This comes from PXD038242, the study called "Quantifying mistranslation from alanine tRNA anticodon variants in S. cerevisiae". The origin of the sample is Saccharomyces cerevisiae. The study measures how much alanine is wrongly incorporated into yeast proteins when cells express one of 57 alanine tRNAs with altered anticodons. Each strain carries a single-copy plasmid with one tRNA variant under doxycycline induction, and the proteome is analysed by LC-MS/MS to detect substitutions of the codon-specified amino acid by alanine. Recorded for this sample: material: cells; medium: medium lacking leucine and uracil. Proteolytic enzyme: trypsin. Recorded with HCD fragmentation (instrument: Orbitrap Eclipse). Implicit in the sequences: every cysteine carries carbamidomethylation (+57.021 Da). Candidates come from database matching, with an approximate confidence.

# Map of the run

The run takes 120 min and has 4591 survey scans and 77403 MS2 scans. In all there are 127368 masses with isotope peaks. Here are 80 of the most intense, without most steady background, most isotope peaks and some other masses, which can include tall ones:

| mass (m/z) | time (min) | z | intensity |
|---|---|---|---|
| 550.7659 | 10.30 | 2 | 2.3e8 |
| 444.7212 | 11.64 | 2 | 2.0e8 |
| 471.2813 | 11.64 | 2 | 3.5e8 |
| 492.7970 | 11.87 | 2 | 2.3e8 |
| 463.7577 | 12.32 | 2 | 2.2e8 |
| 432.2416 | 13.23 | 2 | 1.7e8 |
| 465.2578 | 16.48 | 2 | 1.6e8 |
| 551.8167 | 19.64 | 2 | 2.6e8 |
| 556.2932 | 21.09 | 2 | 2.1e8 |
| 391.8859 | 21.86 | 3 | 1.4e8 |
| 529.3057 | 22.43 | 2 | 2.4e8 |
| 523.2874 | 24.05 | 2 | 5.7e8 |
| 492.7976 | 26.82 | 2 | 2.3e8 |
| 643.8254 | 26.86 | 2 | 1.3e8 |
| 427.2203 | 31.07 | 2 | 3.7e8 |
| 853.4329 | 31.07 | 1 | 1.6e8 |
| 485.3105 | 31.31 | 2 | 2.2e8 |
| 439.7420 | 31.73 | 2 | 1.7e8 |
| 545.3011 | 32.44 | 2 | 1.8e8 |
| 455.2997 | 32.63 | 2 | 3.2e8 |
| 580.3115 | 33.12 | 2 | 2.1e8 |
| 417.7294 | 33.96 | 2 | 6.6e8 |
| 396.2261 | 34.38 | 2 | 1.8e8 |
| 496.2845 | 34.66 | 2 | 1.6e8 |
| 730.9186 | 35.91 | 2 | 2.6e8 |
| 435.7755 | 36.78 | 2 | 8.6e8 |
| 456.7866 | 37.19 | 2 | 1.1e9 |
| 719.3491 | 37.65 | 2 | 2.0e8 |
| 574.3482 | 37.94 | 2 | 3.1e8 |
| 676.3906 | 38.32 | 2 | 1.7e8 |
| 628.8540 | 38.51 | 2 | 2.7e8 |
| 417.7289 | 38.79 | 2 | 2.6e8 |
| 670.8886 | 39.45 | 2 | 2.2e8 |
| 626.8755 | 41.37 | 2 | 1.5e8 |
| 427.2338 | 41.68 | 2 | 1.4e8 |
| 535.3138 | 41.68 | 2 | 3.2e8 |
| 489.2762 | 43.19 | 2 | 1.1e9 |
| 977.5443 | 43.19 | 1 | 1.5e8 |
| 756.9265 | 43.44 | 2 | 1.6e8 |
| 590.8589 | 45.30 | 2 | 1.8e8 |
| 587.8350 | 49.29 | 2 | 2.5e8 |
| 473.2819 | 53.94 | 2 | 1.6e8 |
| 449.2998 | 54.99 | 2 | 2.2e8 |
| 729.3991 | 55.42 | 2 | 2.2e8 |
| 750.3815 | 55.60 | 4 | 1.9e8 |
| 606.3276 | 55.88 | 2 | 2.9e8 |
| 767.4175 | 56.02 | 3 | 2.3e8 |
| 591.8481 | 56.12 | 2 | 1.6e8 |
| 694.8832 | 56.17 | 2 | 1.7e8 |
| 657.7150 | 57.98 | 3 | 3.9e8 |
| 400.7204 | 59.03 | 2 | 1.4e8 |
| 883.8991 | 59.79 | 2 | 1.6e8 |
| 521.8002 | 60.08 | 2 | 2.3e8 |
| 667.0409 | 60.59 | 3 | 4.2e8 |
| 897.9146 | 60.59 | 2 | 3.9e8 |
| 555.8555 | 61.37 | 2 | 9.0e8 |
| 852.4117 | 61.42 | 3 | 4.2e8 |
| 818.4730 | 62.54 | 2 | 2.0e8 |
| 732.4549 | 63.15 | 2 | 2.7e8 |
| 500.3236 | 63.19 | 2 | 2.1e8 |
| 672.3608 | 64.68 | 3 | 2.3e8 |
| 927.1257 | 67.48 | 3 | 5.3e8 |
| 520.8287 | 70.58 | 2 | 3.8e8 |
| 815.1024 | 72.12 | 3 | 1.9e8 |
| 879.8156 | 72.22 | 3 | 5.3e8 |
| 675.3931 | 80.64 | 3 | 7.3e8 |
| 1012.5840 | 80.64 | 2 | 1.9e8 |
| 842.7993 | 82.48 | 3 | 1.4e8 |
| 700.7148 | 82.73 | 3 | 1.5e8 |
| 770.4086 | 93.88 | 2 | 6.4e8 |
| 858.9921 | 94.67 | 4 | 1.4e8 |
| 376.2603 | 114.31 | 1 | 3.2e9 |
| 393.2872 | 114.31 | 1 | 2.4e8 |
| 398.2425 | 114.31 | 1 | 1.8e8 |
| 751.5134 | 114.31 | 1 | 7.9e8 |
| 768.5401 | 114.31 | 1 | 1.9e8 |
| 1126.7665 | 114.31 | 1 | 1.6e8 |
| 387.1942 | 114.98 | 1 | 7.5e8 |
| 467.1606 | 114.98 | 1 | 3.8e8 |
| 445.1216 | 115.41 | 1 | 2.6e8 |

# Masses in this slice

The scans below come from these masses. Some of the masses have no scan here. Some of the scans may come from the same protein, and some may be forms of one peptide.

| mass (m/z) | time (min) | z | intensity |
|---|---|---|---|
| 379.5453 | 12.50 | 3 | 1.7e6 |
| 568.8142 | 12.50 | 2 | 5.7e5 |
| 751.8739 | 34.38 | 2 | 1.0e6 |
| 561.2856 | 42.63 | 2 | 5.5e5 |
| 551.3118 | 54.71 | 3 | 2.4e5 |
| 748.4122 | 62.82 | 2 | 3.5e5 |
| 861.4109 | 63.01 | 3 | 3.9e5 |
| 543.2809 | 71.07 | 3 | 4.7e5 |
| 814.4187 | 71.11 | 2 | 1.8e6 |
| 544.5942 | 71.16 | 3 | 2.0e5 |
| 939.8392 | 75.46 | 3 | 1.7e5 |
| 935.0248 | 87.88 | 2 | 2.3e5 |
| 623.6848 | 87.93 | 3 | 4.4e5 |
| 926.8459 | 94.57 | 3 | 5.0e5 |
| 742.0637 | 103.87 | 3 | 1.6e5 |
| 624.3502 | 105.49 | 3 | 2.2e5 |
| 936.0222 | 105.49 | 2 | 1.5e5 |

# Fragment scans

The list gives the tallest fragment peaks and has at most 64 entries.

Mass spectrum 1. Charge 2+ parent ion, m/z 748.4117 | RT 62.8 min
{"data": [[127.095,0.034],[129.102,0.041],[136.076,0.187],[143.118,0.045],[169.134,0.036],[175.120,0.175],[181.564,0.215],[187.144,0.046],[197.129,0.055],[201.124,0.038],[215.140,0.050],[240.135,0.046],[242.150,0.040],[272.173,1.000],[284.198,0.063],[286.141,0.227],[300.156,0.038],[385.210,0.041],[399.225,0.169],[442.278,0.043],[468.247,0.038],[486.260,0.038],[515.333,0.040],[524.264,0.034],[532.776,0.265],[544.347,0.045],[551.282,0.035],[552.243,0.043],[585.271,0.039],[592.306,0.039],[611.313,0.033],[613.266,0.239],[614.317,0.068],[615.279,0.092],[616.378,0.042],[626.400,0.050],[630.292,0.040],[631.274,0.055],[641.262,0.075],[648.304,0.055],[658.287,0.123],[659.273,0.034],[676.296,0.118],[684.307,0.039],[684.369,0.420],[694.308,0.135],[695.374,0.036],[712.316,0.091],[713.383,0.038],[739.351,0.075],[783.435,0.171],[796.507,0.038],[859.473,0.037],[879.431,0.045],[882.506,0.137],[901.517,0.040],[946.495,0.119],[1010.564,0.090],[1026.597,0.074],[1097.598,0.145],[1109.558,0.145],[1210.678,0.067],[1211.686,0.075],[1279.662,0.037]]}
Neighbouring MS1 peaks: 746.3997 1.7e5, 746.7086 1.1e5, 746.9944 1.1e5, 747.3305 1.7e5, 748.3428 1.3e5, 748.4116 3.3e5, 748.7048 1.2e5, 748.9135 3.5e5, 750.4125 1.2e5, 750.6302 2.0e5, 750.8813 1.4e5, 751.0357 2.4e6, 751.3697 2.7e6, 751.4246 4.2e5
Fragment annotation:
ion	m/z
a1	143.118
int(VP-CO)	169.134
y1	175.120
int(VP)	197.129
int(LS)	201.124
y2	272.173
b2	286.141
b3	399.225
b4-H2O	468.247
b4	486.260
b5	614.317
y6	684.369
b6-H2O	695.374
b6	713.383
y7	783.435
y8	882.506
y9	1010.564
y10	1097.598
y11	1210.678
y11 13C	1211.686
Possible identities:
1. K[+42.0106]DLSQVVPSLDPR, near certain

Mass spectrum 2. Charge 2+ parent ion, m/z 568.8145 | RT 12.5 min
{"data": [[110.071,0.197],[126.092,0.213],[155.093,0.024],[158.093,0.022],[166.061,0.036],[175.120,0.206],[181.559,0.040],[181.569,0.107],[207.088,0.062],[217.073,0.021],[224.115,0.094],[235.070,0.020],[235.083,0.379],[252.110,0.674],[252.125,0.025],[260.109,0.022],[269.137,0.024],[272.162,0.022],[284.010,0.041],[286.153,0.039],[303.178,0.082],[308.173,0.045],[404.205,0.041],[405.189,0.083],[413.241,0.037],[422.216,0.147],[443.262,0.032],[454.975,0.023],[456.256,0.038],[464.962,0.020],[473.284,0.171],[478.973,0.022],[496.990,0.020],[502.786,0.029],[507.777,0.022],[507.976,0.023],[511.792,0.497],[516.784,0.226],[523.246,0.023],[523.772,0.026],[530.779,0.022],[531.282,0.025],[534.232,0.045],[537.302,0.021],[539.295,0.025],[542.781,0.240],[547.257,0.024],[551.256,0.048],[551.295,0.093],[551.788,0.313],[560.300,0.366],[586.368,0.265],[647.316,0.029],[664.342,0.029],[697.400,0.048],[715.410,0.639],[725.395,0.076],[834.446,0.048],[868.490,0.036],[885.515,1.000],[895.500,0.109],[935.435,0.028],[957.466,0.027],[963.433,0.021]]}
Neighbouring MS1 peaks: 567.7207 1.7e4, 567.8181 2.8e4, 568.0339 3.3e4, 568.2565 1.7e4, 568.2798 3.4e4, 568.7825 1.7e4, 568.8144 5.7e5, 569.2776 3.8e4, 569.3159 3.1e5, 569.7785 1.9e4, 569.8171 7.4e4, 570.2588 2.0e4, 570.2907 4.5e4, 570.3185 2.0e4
Fragment annotation:
ion	m/z
imm H	110.071
imm K(ac)-NH3	126.092
y1-NH3	158.093
y1	175.120
a2	224.115
b2-NH3	235.083
b2	252.110
y2-NH3	286.153
y2	303.178
int(HK[+42.0106])	308.173
b3-H2O	404.205
b3-NH3	405.189
int(K[+42.0106]EL)	413.241
b3	422.216
y6²⁺	443.262
y3-NH3	456.256
y3	473.284
y7-H2O²⁺	502.786
y7²⁺	511.792
b4-NH3	534.232
b4	551.256
parent-NH3²⁺	560.300
y4	586.368
b5-NH3	647.316
b5	664.342
y5-H2O	697.400
y5	715.410
b6	834.446
y6-NH3	868.490
y6	885.515
Possible identities:
1. NHK[+42.0106]ELK[+42.0106]QR, very likely

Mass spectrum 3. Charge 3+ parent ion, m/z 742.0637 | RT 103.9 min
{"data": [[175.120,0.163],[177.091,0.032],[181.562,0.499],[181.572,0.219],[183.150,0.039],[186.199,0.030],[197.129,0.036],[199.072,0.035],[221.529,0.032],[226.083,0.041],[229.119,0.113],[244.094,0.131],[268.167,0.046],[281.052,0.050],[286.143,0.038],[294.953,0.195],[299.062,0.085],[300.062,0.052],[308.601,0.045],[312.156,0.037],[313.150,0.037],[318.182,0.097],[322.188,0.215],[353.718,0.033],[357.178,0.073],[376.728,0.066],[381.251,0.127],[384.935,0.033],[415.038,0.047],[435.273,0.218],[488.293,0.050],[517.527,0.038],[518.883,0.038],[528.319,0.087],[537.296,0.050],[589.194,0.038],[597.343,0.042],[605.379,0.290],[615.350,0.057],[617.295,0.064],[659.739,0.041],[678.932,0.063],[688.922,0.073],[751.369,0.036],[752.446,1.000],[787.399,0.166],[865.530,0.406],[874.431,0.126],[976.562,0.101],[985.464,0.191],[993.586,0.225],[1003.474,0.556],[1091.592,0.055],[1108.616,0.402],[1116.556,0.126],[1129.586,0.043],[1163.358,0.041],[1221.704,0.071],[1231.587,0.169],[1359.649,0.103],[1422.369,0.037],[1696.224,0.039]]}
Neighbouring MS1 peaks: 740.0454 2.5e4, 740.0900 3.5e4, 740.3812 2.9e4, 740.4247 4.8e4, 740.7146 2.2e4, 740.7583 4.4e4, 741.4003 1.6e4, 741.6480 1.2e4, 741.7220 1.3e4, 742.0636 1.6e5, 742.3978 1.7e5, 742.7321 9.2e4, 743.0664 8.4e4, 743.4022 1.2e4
Fragment annotation: none made
Possible identities: no reliable match

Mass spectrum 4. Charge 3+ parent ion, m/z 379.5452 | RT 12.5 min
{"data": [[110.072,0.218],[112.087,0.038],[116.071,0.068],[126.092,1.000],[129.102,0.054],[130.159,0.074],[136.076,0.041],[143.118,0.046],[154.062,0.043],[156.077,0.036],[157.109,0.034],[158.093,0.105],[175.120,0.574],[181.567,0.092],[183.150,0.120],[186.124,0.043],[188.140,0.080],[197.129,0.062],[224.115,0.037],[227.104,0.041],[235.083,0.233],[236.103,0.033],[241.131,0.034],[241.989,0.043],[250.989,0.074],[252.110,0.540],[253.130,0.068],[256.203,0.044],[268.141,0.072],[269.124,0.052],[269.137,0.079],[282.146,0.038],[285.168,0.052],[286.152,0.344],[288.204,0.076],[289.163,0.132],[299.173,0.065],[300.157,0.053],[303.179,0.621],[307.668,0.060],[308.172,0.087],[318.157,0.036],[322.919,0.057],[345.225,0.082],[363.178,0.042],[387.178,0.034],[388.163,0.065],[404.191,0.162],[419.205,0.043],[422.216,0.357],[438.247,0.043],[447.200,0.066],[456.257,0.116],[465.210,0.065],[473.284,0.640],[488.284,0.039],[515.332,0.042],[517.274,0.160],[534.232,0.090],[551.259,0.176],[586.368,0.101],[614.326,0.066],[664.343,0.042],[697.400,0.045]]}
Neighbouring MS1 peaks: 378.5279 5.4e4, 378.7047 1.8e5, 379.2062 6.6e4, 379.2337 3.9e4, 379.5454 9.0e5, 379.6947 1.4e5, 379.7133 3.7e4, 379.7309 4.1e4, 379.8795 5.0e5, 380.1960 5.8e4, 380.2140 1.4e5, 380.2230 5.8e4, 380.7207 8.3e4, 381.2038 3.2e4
The same neutral mass as scan 2, in a different charge state and at about the same time. The peaks in common include scan 2's b2, b3, b4, b5, y1, y2, y3 and y4.
Fragment annotation:
ion	m/z
imm H	110.072
imm R-NH3	112.087
imm K(ac)-NH3	126.092
imm K(ac)	143.118
y1-H2O	157.109
y1-NH3	158.093
y1	175.120
a2	224.115
b2-NH3	235.083
b2	252.110
int(K[+42.0106]E-H2O)	282.146
y2-H2O	285.168
y2-NH3	286.152
int(K[+42.0106]Q)	299.173
int(K[+42.0106]E)	300.157
y2	303.179
int(HK[+42.0106])	308.172
b3	422.216
y3-NH3	456.257
y3	473.284
b4-NH3	534.232
b4	551.259
y4	586.368
b5	664.343
y5-H2O	697.400
Possible identities:
1. NHK[+42.0106]ELK[+42.0106]QR, very likely

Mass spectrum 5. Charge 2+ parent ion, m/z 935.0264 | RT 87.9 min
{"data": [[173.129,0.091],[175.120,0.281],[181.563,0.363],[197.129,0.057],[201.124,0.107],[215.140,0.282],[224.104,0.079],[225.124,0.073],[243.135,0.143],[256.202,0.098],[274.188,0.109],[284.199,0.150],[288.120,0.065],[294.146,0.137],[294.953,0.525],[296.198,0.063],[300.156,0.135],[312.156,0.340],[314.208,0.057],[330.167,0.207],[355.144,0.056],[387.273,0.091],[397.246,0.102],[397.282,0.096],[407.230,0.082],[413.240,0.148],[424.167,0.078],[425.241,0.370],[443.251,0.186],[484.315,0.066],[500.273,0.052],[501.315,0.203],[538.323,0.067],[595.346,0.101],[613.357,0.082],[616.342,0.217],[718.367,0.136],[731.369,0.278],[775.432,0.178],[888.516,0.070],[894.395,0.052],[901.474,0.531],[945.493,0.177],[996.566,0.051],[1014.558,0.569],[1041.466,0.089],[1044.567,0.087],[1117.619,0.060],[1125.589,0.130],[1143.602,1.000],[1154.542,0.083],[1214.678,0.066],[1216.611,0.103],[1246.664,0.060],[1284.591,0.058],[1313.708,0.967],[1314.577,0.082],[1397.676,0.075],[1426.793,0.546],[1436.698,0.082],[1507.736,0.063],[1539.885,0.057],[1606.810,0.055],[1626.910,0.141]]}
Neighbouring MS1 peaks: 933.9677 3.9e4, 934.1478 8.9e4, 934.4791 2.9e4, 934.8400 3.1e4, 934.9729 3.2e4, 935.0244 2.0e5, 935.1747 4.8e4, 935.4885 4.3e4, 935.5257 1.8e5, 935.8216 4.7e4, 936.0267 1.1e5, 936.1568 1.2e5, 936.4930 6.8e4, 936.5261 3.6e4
Fragment annotation:
ion	m/z
int(IS-CO)	173.129
y1	175.120
int(IS)	201.124
a2	215.140
b2-H2O	225.124
b2	243.135
int(LK[+42.0106]-CO)	256.202
y2	274.188
int(LK[+42.0106])	284.199
int(ISL-H2O)	296.198
int(K[+42.0106]E)	300.156
b3-H2O	312.156
int(ISL)	314.208
b3	330.167
y3	387.273
int(LLK[+42.0106])	397.282
int(LK[+42.0106]E)	413.240
b4-H2O	425.241
b4	443.251
int(SLLK[+42.0106])	484.315
y4	501.315
b5-H2O	538.323
y5	616.342
y6	731.369
y7	901.474
y8	1014.558
y9-H2O	1125.589
y9	1143.602
y10	1313.708
y11	1426.793
y12	1539.885
y13	1626.910
Possible identities:
1. EISLLK[+42.0106]ELK[+42.0106]DDNIVR, very likely

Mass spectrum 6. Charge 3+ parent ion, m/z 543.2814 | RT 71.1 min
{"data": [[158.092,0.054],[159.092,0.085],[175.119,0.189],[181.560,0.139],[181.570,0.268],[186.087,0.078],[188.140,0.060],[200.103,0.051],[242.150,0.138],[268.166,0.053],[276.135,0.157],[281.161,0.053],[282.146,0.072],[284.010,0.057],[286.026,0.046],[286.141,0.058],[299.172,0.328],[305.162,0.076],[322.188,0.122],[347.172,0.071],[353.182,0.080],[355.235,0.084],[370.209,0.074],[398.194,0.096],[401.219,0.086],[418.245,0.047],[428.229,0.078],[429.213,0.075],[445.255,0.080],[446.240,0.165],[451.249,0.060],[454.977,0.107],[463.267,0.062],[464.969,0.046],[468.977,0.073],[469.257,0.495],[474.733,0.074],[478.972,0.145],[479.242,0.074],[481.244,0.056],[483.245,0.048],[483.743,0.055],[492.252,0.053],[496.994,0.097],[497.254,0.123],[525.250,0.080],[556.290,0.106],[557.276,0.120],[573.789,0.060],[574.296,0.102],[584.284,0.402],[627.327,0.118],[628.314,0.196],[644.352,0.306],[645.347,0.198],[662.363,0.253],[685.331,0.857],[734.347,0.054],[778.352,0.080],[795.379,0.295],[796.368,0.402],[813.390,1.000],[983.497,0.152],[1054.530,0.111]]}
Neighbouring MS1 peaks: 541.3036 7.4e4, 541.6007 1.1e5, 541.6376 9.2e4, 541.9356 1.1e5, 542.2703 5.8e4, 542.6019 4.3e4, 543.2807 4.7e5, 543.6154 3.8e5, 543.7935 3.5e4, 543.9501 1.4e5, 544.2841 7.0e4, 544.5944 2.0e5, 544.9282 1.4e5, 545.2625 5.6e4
Fragment annotation:
ion	m/z
a2	158.092
y1	175.119
b2	186.087
int(QA)	200.103
int(AK[+42.0106])	242.150
int(FQ)	276.135
b3-H2O	281.161
b3-NH3	282.146
b3	299.172
y2-NH3	305.162
y2	322.188
int(FQA)	347.172
int(QAK[+42.0106])	370.209
y6-H2O²⁺	398.194
a4	418.245
b4-H2O	428.229
b4-NH3	429.213
b4	446.240
y3-H2O	451.249
y3	469.257
y7-H2O²⁺	483.245
y7-NH3²⁺	483.743
y7²⁺	492.252
b5-H2O	556.290
b5-NH3	557.276
b5	574.296
y4	584.284
b6-H2O	627.327
b6-NH3	628.314
y5	685.331
y6-H2O	795.379
y6-NH3	796.368
y6	813.390
y7	983.497
y8	1054.530
Possible identities:
1. QGLFQAK[+42.0106]QTDFFR, near certain

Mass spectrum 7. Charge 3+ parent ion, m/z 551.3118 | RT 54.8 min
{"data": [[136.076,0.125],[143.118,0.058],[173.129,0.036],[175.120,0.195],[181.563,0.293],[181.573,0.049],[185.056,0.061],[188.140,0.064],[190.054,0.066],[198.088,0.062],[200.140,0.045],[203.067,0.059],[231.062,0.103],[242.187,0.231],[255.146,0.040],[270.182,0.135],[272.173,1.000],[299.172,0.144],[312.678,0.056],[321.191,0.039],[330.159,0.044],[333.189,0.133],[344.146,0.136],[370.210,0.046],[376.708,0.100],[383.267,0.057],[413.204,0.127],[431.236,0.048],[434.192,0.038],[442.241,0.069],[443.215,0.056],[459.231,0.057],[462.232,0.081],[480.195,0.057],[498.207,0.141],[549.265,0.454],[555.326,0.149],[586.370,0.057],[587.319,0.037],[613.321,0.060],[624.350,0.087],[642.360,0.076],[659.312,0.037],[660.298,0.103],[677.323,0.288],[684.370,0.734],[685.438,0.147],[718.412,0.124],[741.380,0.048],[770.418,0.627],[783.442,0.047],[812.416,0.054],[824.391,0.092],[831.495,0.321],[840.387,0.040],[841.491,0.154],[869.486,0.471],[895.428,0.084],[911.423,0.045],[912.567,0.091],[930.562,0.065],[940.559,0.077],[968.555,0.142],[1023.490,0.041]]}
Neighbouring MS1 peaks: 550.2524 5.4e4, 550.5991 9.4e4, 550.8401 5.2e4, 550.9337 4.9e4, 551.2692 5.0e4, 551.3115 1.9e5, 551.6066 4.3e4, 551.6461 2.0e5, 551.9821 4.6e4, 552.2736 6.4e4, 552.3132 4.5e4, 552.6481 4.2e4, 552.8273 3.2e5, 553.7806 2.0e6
Relative to scan 1, the neutral mass is about 156.10 Da heavier. Shared peaks include scan 1's y1, y2, y6 and y7. Moved by the same mass: that scan's b2 to 442.241 (b3 here), b3 to 555.326 (b4 here), b4 to 642.360 (b5 here), b5 to 770.418 (b6 here), b6 to 869.486 (b7 here).
Fragment annotation:
ion	m/z
imm K(ac)	143.118
y1	175.120
y2-NH3	255.146
y2	272.173
b5-H2O²⁺	312.678
b6-H2O²⁺	376.708
int(PSLD)	413.204
b3	442.241
b4	555.326
y5	587.319
b5-H2O	624.350
b5	642.360
y6	684.370
b6	770.418
y7	783.442
a7	841.491
b7	869.486
a8	940.559
b8	968.555
Possible identities:
1. RK[+42.0106]DLSQVVPSLDPR, near certain

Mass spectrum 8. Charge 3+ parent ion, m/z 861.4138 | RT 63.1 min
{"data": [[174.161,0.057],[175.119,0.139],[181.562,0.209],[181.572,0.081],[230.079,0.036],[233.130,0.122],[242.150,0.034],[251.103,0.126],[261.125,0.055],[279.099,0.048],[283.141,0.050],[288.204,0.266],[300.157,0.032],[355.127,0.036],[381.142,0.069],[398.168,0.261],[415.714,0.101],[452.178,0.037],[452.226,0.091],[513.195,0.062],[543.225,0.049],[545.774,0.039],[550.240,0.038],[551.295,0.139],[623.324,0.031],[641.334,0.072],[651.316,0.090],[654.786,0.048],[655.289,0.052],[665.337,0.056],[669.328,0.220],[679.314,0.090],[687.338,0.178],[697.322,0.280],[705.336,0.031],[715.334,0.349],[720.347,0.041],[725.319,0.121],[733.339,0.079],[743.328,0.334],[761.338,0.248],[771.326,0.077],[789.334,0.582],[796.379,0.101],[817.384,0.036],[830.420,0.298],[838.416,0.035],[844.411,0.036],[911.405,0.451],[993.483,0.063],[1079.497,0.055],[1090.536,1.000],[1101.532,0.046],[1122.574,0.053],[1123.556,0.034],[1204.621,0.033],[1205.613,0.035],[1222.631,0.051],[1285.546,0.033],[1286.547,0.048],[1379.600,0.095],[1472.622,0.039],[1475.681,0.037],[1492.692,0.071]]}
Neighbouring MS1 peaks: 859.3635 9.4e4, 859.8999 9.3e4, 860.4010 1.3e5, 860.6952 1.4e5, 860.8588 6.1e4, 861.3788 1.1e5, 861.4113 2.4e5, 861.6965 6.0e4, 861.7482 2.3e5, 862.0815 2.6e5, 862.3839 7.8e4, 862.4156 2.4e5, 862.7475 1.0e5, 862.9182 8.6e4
Fragment annotation:
ion	m/z
y1	175.119
int(PAN)	283.141
y2	288.204
int(DAL)	300.157
int(DPAN)	398.168
y7²⁺	415.714
b4	452.226
int(PCAVD)	543.225
y9²⁺	545.774
b5	551.295
b12²⁺	654.786
b12²⁺ 13C	655.289
b6	665.337
b7	796.379
y7	830.420
b8	911.405
y8	993.483
b10	1079.497
y9	1090.536
b13	1379.600
b14	1492.692
Possible identities:
1. HSQVVNMDPANDALPYPCAVDIR, near certain

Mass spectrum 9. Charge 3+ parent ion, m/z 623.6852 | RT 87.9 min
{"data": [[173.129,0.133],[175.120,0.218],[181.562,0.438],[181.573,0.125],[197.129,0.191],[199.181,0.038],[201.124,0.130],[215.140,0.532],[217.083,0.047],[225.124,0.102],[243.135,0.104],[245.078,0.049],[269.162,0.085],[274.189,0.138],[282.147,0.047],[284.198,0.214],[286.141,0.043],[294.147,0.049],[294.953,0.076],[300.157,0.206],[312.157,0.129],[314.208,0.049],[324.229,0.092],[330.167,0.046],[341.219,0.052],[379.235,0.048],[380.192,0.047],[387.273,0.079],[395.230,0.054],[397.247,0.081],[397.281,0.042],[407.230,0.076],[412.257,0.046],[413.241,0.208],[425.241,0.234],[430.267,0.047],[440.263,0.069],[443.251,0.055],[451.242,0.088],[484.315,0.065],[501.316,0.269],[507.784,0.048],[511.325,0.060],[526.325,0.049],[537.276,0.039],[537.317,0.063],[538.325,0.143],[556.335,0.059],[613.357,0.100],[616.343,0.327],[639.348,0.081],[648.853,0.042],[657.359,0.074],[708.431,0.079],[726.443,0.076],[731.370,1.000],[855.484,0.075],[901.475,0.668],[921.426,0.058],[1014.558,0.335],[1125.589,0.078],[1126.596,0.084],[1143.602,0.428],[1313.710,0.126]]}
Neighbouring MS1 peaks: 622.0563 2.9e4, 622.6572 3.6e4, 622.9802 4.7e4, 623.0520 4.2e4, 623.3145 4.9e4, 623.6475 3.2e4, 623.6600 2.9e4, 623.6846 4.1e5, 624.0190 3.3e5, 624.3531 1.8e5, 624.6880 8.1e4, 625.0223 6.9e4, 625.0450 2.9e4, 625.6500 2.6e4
Same neutral mass as scan 5, at another charge and at about the same time. Recurring here: scan 5's y3, y4, y5, y6, y7, y8, y9 and y10.
Fragment annotation:
ion	m/z
int(IS-CO)	173.129
y1	175.120
int(IS)	201.124
a2	215.140
b2-H2O	225.124
b2	243.135
y2	274.189
int(K[+42.0106]E-H2O)	282.147
int(LK[+42.0106])	284.198
int(K[+42.0106]D)	286.141
int(K[+42.0106]E)	300.157
b3-H2O	312.157
int(ISL)	314.208
b3	330.167
y3	387.273
int(LK[+42.0106]E-H2O)	395.230
int(LLK[+42.0106])	397.281
int(LK[+42.0106]E)	413.241
b4-H2O	425.241
b4	443.251
y7²⁺	451.242
int(SLLK[+42.0106])	484.315
y4	501.316
y8²⁺	507.784
int(LLK[+42.0106]E)	526.325
b5-H2O	538.325
b5	556.335
y5	616.343
y10²⁺	657.359
b6-H2O	708.431
b6	726.443
y6	731.370
b7	855.484
y7	901.475
y8	1014.558
y9-H2O	1125.589
y9-H2O 13C	1126.596
y9	1143.602
y10	1313.710
Possible identities:
1. EISLLK[+42.0106]ELK[+42.0106]DDNIVR, very likely

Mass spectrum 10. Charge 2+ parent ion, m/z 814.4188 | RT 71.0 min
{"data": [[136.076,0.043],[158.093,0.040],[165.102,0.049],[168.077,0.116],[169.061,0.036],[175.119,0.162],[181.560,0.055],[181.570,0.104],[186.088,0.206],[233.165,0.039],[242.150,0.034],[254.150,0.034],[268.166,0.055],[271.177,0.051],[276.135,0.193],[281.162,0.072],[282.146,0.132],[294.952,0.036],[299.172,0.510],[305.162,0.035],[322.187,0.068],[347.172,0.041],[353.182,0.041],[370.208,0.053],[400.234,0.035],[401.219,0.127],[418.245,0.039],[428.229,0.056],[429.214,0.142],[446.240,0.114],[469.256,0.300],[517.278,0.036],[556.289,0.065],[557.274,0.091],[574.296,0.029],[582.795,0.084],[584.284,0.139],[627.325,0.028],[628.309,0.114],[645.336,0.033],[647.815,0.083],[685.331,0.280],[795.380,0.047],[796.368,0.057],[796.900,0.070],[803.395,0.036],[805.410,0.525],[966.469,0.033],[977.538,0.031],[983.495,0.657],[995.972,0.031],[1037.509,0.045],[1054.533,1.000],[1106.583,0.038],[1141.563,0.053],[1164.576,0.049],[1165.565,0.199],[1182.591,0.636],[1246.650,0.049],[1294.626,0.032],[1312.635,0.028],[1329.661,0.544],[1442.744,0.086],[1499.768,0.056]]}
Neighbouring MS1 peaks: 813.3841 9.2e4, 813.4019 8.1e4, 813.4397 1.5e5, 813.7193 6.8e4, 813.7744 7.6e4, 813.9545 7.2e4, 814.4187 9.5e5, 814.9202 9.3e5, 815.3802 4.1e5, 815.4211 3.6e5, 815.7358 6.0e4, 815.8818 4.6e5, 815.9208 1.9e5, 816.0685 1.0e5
The same neutral mass as scan 6, at another charge and at about the same time. Shared peaks include that scan's b5, y1, y2, y3, y4, y5, y7 and y8.
Fragment annotation:
ion	m/z
a2	158.093
b2-H2O	168.077
b2-NH3	169.061
y1	175.119
b2	186.088
int(AK[+42.0106])	242.150
a3	271.177
int(FQ)	276.135
b3-H2O	281.162
b3-NH3	282.146
b3	299.172
y2-NH3	305.162
y2	322.187
int(FQA)	347.172
int(QAK[+42.0106])	370.208
a4	418.245
b4-H2O	428.229
b4-NH3	429.214
b4	446.240
y3	469.256
int(FQAK[+42.0106])	517.278
b5-H2O	556.289
b5-NH3	557.274
b5	574.296
y9-H2O²⁺	582.795
y4	584.284
b6-H2O	627.325
b6-NH3	628.309
b6	645.336
y5	685.331
y6-H2O	795.380
y6-NH3	796.368
parent-H2O²⁺	805.410
y7-NH3	966.469
y7	983.495
y8-NH3	1037.509
y8	1054.533
b10-H2O	1141.563
y9-H2O	1164.576
y9-NH3	1165.565
y9	1182.591
y10-NH3	1312.635
y10	1329.661
y11	1442.744
y12	1499.768
Possible identities:
1. QGLFQAK[+42.0106]QTDFFR, near certain

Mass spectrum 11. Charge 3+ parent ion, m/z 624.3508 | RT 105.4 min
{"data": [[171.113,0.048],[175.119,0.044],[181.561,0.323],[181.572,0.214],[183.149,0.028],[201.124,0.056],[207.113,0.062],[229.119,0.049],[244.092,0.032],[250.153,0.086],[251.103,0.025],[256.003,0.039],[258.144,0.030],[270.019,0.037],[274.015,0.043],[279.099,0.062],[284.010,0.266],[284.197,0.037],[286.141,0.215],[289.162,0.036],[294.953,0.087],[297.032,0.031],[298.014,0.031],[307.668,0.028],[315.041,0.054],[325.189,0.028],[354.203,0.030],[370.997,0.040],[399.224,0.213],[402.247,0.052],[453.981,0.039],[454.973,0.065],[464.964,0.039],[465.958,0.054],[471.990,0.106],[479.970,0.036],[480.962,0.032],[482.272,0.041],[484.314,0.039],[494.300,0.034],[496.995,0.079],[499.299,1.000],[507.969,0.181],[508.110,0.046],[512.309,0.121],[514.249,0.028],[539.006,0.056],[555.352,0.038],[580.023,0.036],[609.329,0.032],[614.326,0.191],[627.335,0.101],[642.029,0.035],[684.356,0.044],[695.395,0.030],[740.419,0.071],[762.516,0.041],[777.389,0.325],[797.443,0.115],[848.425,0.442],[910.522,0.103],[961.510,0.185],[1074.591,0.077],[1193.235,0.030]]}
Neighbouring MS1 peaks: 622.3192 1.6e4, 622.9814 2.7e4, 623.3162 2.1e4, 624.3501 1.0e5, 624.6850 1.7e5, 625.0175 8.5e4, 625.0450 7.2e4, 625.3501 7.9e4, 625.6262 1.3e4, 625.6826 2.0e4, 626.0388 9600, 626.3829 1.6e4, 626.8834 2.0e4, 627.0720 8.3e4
Fragment annotation:
ion	m/z
b2	171.113
y1	175.119
int(ID-CO)	201.124
int(ID)	229.119
y4²⁺	250.153
int(YD-CO)	251.103
a3	258.144
int(YD)	279.099
int(K[+42.0106]L)	284.197
b3	286.141
y2	289.162
y5²⁺	307.668
int(PIN)	325.189
b4	399.224
y3	402.247
y4-NH3	482.272
a5	484.314
b5-H2O	494.300
y4	499.299
b5	512.309
b6-H2O	609.329
y5	614.326
b6	627.335
y6	777.389
b7	797.443
y7	848.425
b8	910.522
y8	961.510
y9	1074.591
Possible identities:
1. GIDLLDK[+42.0106]LLAYDPINR, near certain

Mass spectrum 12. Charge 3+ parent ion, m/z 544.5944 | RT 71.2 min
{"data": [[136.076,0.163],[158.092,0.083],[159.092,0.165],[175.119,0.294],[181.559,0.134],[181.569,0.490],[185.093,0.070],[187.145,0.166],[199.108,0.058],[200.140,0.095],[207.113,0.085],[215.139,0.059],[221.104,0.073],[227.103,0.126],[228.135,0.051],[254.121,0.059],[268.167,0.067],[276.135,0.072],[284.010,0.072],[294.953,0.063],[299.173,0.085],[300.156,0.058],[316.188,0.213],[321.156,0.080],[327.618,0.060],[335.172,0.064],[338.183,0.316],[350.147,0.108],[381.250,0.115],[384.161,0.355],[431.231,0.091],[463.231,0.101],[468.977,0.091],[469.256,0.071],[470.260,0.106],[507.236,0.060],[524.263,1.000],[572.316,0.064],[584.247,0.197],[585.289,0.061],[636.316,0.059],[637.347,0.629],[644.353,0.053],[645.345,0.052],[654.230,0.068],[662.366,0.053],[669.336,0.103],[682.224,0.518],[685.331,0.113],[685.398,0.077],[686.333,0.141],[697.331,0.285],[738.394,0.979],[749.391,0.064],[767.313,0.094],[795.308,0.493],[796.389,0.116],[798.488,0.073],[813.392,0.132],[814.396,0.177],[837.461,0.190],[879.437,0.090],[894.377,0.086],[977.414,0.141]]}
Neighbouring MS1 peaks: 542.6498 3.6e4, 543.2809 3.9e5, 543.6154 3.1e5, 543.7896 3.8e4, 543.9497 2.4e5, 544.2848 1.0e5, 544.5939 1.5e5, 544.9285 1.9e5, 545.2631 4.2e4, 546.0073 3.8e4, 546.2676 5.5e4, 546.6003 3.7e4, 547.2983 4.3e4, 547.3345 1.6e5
Fragment annotation:
ion	m/z
imm Y	136.076
y1-NH3	158.092
imm W	159.092
y1	175.119
int(TL-CO)	187.145
a2	207.113
int(TL)	215.139
y3-NH3²⁺	254.121
y2-NH3	321.156
y2	338.183
y3-NH3	507.236
y3	524.263
b5-H3PO4	584.247
y4	637.347
a5	654.230
b5	682.224
b6-H3PO4	697.331
y5	738.394
a6	767.313
b6	795.308
y6	837.461
b7	894.377
b8-H2O	977.414
Possible identities:
1. AYT[+79.9663]HEIVTLWYR, near certain

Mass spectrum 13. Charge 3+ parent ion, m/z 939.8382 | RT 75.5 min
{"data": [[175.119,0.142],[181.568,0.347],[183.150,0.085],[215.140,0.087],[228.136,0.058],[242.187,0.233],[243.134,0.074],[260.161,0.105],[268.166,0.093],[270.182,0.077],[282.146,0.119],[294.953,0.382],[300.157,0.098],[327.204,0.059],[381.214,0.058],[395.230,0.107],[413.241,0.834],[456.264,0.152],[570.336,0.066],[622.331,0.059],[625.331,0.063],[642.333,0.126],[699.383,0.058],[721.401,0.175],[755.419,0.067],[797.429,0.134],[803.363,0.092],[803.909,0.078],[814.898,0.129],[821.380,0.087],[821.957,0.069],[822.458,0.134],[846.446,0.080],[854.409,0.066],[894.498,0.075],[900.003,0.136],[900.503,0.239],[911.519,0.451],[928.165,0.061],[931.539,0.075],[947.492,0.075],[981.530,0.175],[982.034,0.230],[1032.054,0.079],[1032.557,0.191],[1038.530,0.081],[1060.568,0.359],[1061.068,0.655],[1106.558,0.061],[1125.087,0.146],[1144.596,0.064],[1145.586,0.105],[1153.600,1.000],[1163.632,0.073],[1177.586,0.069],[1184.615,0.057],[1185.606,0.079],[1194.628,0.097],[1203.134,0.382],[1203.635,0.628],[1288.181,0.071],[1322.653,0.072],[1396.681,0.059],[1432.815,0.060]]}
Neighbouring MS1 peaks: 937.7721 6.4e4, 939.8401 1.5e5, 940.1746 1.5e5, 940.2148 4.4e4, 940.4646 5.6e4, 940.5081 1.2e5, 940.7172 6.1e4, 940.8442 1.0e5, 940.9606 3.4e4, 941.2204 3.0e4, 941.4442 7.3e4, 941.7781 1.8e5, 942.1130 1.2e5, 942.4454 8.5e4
Fragment annotation:
ion	m/z
y1	175.119
a2	215.140
int(K[+42.0106]V-CO)	242.187
b2	243.134
int(K[+42.0106]V)	270.182
int(EK[+42.0106]-H2O)	282.146
int(EK[+42.0106])	300.157
int(K[+42.0106]VG)	327.204
b3-H2O	395.230
b3	413.241
y8²⁺	456.264
y6	642.333
y14²⁺	821.957
y14²⁺ 13C	822.458
y8-NH3	894.498
y16²⁺	900.003
y16²⁺ 13C	900.503
y8	911.519
y17²⁺	981.530
y17²⁺ 13C	982.034
y18²⁺	1032.054
y18²⁺ 13C	1032.557
y19²⁺	1060.568
y19²⁺ 13C	1061.068
y20²⁺	1125.087
y21-H2O²⁺	1144.596
y21²⁺	1153.600
y22-NH3²⁺	1194.628
y22²⁺	1203.134
y22²⁺ 13C	1203.635
y23²⁺	1288.181
Possible identities:
1. LEK[+42.0106]VGEGTYGVVYK[+42.0106]ALDLRPGQGQR, very likely

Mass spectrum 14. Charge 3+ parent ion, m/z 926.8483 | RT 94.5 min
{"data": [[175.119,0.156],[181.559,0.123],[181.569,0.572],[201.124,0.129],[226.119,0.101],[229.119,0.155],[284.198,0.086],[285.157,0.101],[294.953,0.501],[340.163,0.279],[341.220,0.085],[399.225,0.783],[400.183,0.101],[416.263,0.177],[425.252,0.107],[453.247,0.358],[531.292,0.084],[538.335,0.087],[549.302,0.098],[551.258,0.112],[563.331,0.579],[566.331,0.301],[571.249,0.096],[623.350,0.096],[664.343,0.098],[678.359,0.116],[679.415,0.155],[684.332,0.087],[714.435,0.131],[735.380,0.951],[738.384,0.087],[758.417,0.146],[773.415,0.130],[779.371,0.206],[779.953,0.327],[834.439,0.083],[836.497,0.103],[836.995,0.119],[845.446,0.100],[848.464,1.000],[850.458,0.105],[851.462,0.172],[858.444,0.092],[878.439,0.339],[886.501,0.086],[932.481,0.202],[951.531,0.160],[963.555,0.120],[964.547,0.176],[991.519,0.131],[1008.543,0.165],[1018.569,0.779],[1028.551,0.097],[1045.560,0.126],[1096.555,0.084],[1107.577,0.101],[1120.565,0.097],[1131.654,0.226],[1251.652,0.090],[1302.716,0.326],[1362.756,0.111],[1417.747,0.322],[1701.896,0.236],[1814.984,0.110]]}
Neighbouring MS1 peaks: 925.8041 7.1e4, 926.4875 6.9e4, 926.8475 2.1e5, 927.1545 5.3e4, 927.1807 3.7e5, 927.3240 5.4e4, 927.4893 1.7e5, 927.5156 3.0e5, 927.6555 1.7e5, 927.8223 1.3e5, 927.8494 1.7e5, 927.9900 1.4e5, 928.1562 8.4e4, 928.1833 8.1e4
Fragment annotation:
ion	m/z
y1	175.119
a2	201.124
int(PQ)	226.119
b2	229.119
int(LK[+42.0106])	284.198
int(NK[+42.0106])	285.157
int(PQN)	340.163
int(NLL)	341.220
b3	399.225
int(NK[+42.0106]D)	400.183
y4	416.263
int(PQNL)	453.247
y5	563.331
y10²⁺	566.331
y11²⁺	623.350
y6	678.359
int(PQNLLI)	679.415
y7	735.380
b6	738.384
b13-H2O²⁺	758.417
b7-NH3	834.439
y8	848.464
b7	851.462
b8	964.547
y9	1018.569
y10	1131.654
y12	1302.716
y13	1417.747
y15	1701.896
y16	1814.984
Possible identities:
1. DLK[+42.0106]PQNLLINK[+42.0106]DGNLK[+42.0106]LGDFGLAR, very likely

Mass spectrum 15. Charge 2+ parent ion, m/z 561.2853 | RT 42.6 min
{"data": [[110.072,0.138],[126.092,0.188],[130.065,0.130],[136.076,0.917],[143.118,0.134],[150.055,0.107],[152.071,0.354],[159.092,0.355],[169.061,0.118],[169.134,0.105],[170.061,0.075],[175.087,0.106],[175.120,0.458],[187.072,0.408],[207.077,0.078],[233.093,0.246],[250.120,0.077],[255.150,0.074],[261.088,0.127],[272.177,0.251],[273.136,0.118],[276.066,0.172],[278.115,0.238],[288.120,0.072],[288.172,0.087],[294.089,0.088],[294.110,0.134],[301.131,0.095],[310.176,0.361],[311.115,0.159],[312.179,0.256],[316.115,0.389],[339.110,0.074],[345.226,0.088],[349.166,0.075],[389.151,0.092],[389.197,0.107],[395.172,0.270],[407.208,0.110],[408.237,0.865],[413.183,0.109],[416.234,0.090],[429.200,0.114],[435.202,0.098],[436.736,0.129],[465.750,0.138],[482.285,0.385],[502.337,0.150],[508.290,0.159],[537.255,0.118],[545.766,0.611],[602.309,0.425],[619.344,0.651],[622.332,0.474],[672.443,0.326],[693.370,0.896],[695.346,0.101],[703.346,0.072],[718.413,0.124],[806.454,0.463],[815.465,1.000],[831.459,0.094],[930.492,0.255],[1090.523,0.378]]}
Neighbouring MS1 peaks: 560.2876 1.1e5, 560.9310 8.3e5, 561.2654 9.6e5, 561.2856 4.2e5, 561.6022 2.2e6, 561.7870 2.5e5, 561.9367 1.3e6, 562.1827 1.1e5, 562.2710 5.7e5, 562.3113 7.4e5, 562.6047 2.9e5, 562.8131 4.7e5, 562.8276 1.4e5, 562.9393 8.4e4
Fragment annotation:
ion	m/z
imm K(ac)-NH3	126.092
imm Y	136.076
imm K(ac)	143.118
b2-H2O	169.061
y1	175.120
b2	187.072
a3	288.120
b3	316.115
y2	345.226
b4	429.200
y3	508.290
y4	622.332
y5	693.370
y6	806.454
Possible identities:
1. [+42.0106]-SGELANYK[+42.0106]R, near certain

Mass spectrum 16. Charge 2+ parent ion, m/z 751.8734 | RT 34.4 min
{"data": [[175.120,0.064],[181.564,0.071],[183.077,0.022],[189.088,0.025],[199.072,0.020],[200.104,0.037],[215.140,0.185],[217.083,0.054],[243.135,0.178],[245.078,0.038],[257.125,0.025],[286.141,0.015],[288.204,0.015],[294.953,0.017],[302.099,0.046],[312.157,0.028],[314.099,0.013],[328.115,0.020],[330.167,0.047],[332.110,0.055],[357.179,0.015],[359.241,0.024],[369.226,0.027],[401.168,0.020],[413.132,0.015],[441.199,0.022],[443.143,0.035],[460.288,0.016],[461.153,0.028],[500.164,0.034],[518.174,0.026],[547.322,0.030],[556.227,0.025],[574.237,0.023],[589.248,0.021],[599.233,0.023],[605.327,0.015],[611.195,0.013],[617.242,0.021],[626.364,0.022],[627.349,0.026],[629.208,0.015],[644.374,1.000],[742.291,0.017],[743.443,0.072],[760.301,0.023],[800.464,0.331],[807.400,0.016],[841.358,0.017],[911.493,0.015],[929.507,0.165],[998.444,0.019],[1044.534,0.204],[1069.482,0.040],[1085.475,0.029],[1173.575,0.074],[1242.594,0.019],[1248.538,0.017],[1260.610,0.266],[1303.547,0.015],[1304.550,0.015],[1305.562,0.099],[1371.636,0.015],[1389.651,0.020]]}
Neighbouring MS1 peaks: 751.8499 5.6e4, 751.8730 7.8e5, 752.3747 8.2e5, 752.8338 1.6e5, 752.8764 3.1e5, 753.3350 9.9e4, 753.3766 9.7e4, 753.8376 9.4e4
Fragment annotation:
ion	m/z
y1	175.120
int(ST)	189.088
int(ES-H2O)	199.072
a2	215.140
int(ES)	217.083
b2	243.135
int(ED)	245.078
int(EGV)	286.141
y2	288.204
int(DEG)	302.099
b3-H2O	312.157
int(SED-H2O)	314.099
b3	330.167
int(SED)	332.110
int(PSTA)	357.179
y3	359.241
int(DEGV)	401.168
b4-H2O	441.199
y4	460.288
int(ESED)	461.153
y5	547.322
b5-H2O	556.227
b5	574.237
y6-H2O	626.364
y6-NH3	627.349
y6	644.374
b7-H2O	742.291
y7	743.443
b7	760.301
y8	800.464
b8-H2O	841.358
y9-H2O	911.493
y9	929.507
y10	1044.534
y11	1173.575
y12-H2O	1242.594
y12	1260.610
y13-H2O	1371.636
y13	1389.651
Possible identities:
1. LESEDEGVPSTAIR, near certain

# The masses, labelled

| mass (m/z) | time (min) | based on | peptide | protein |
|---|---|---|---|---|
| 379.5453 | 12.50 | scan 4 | NHK[+42.0106]ELK[+42.0106]QR | SEC62 |
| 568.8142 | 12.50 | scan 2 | NHK[+42.0106]ELK[+42.0106]QR | SEC62 |
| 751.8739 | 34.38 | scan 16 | LESEDEGVPSTAIR | CDC28 |
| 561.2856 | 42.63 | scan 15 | [+42.0106]-SGELANYK[+42.0106]R | CDC28 |
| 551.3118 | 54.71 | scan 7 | RK[+42.0106]DLSQVVPSLDPR | CDC28 |
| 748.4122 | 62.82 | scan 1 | K[+42.0106]DLSQVVPSLDPR | CDC28 |
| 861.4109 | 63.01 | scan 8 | HSQVVNMDPANDALPYPCAVDIR | GPN2 |
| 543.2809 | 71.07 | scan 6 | QGLFQAK[+42.0106]QTDFFR | SEC62 |
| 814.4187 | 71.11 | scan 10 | QGLFQAK[+42.0106]QTDFFR | SEC62 |
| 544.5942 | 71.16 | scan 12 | AYT[+79.9663]HEIVTLWYR | CDC28 |
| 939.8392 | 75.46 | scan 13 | LEK[+42.0106]VGEGTYGVVYK[+42.0106]ALDLRPGQGQR | CDC28 |
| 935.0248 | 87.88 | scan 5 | EISLLK[+42.0106]ELK[+42.0106]DDNIVR | CDC28 |
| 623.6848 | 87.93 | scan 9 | EISLLK[+42.0106]ELK[+42.0106]DDNIVR | CDC28 |
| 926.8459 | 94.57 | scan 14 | DLK[+42.0106]PQNLLINK[+42.0106]DGNLK[+42.0106]LGDFGLAR | CDC28 |
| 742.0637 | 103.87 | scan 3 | not assigned | - |
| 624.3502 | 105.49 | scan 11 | GIDLLDK[+42.0106]LLAYDPINR | CDC28 |
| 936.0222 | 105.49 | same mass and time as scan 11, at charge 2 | GIDLLDK[+42.0106]LLAYDPINR | CDC28 |

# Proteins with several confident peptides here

- Scans 1, 5, 7, 9, 11, 12, 13, 14, 15 and 16: 9 peptides of Cyclin-dependent kinase 1 (CDC28, P00546). These scans cover residues 2-35, 44-72, 136-159, 167-178 and 254-283 of its 298 residues.
- Scans 2, 4, 6 and 10: 2 peptides of Translocation protein SEC62 (SEC62, P21825). These scans cover residues 28-48 of its 274 residues.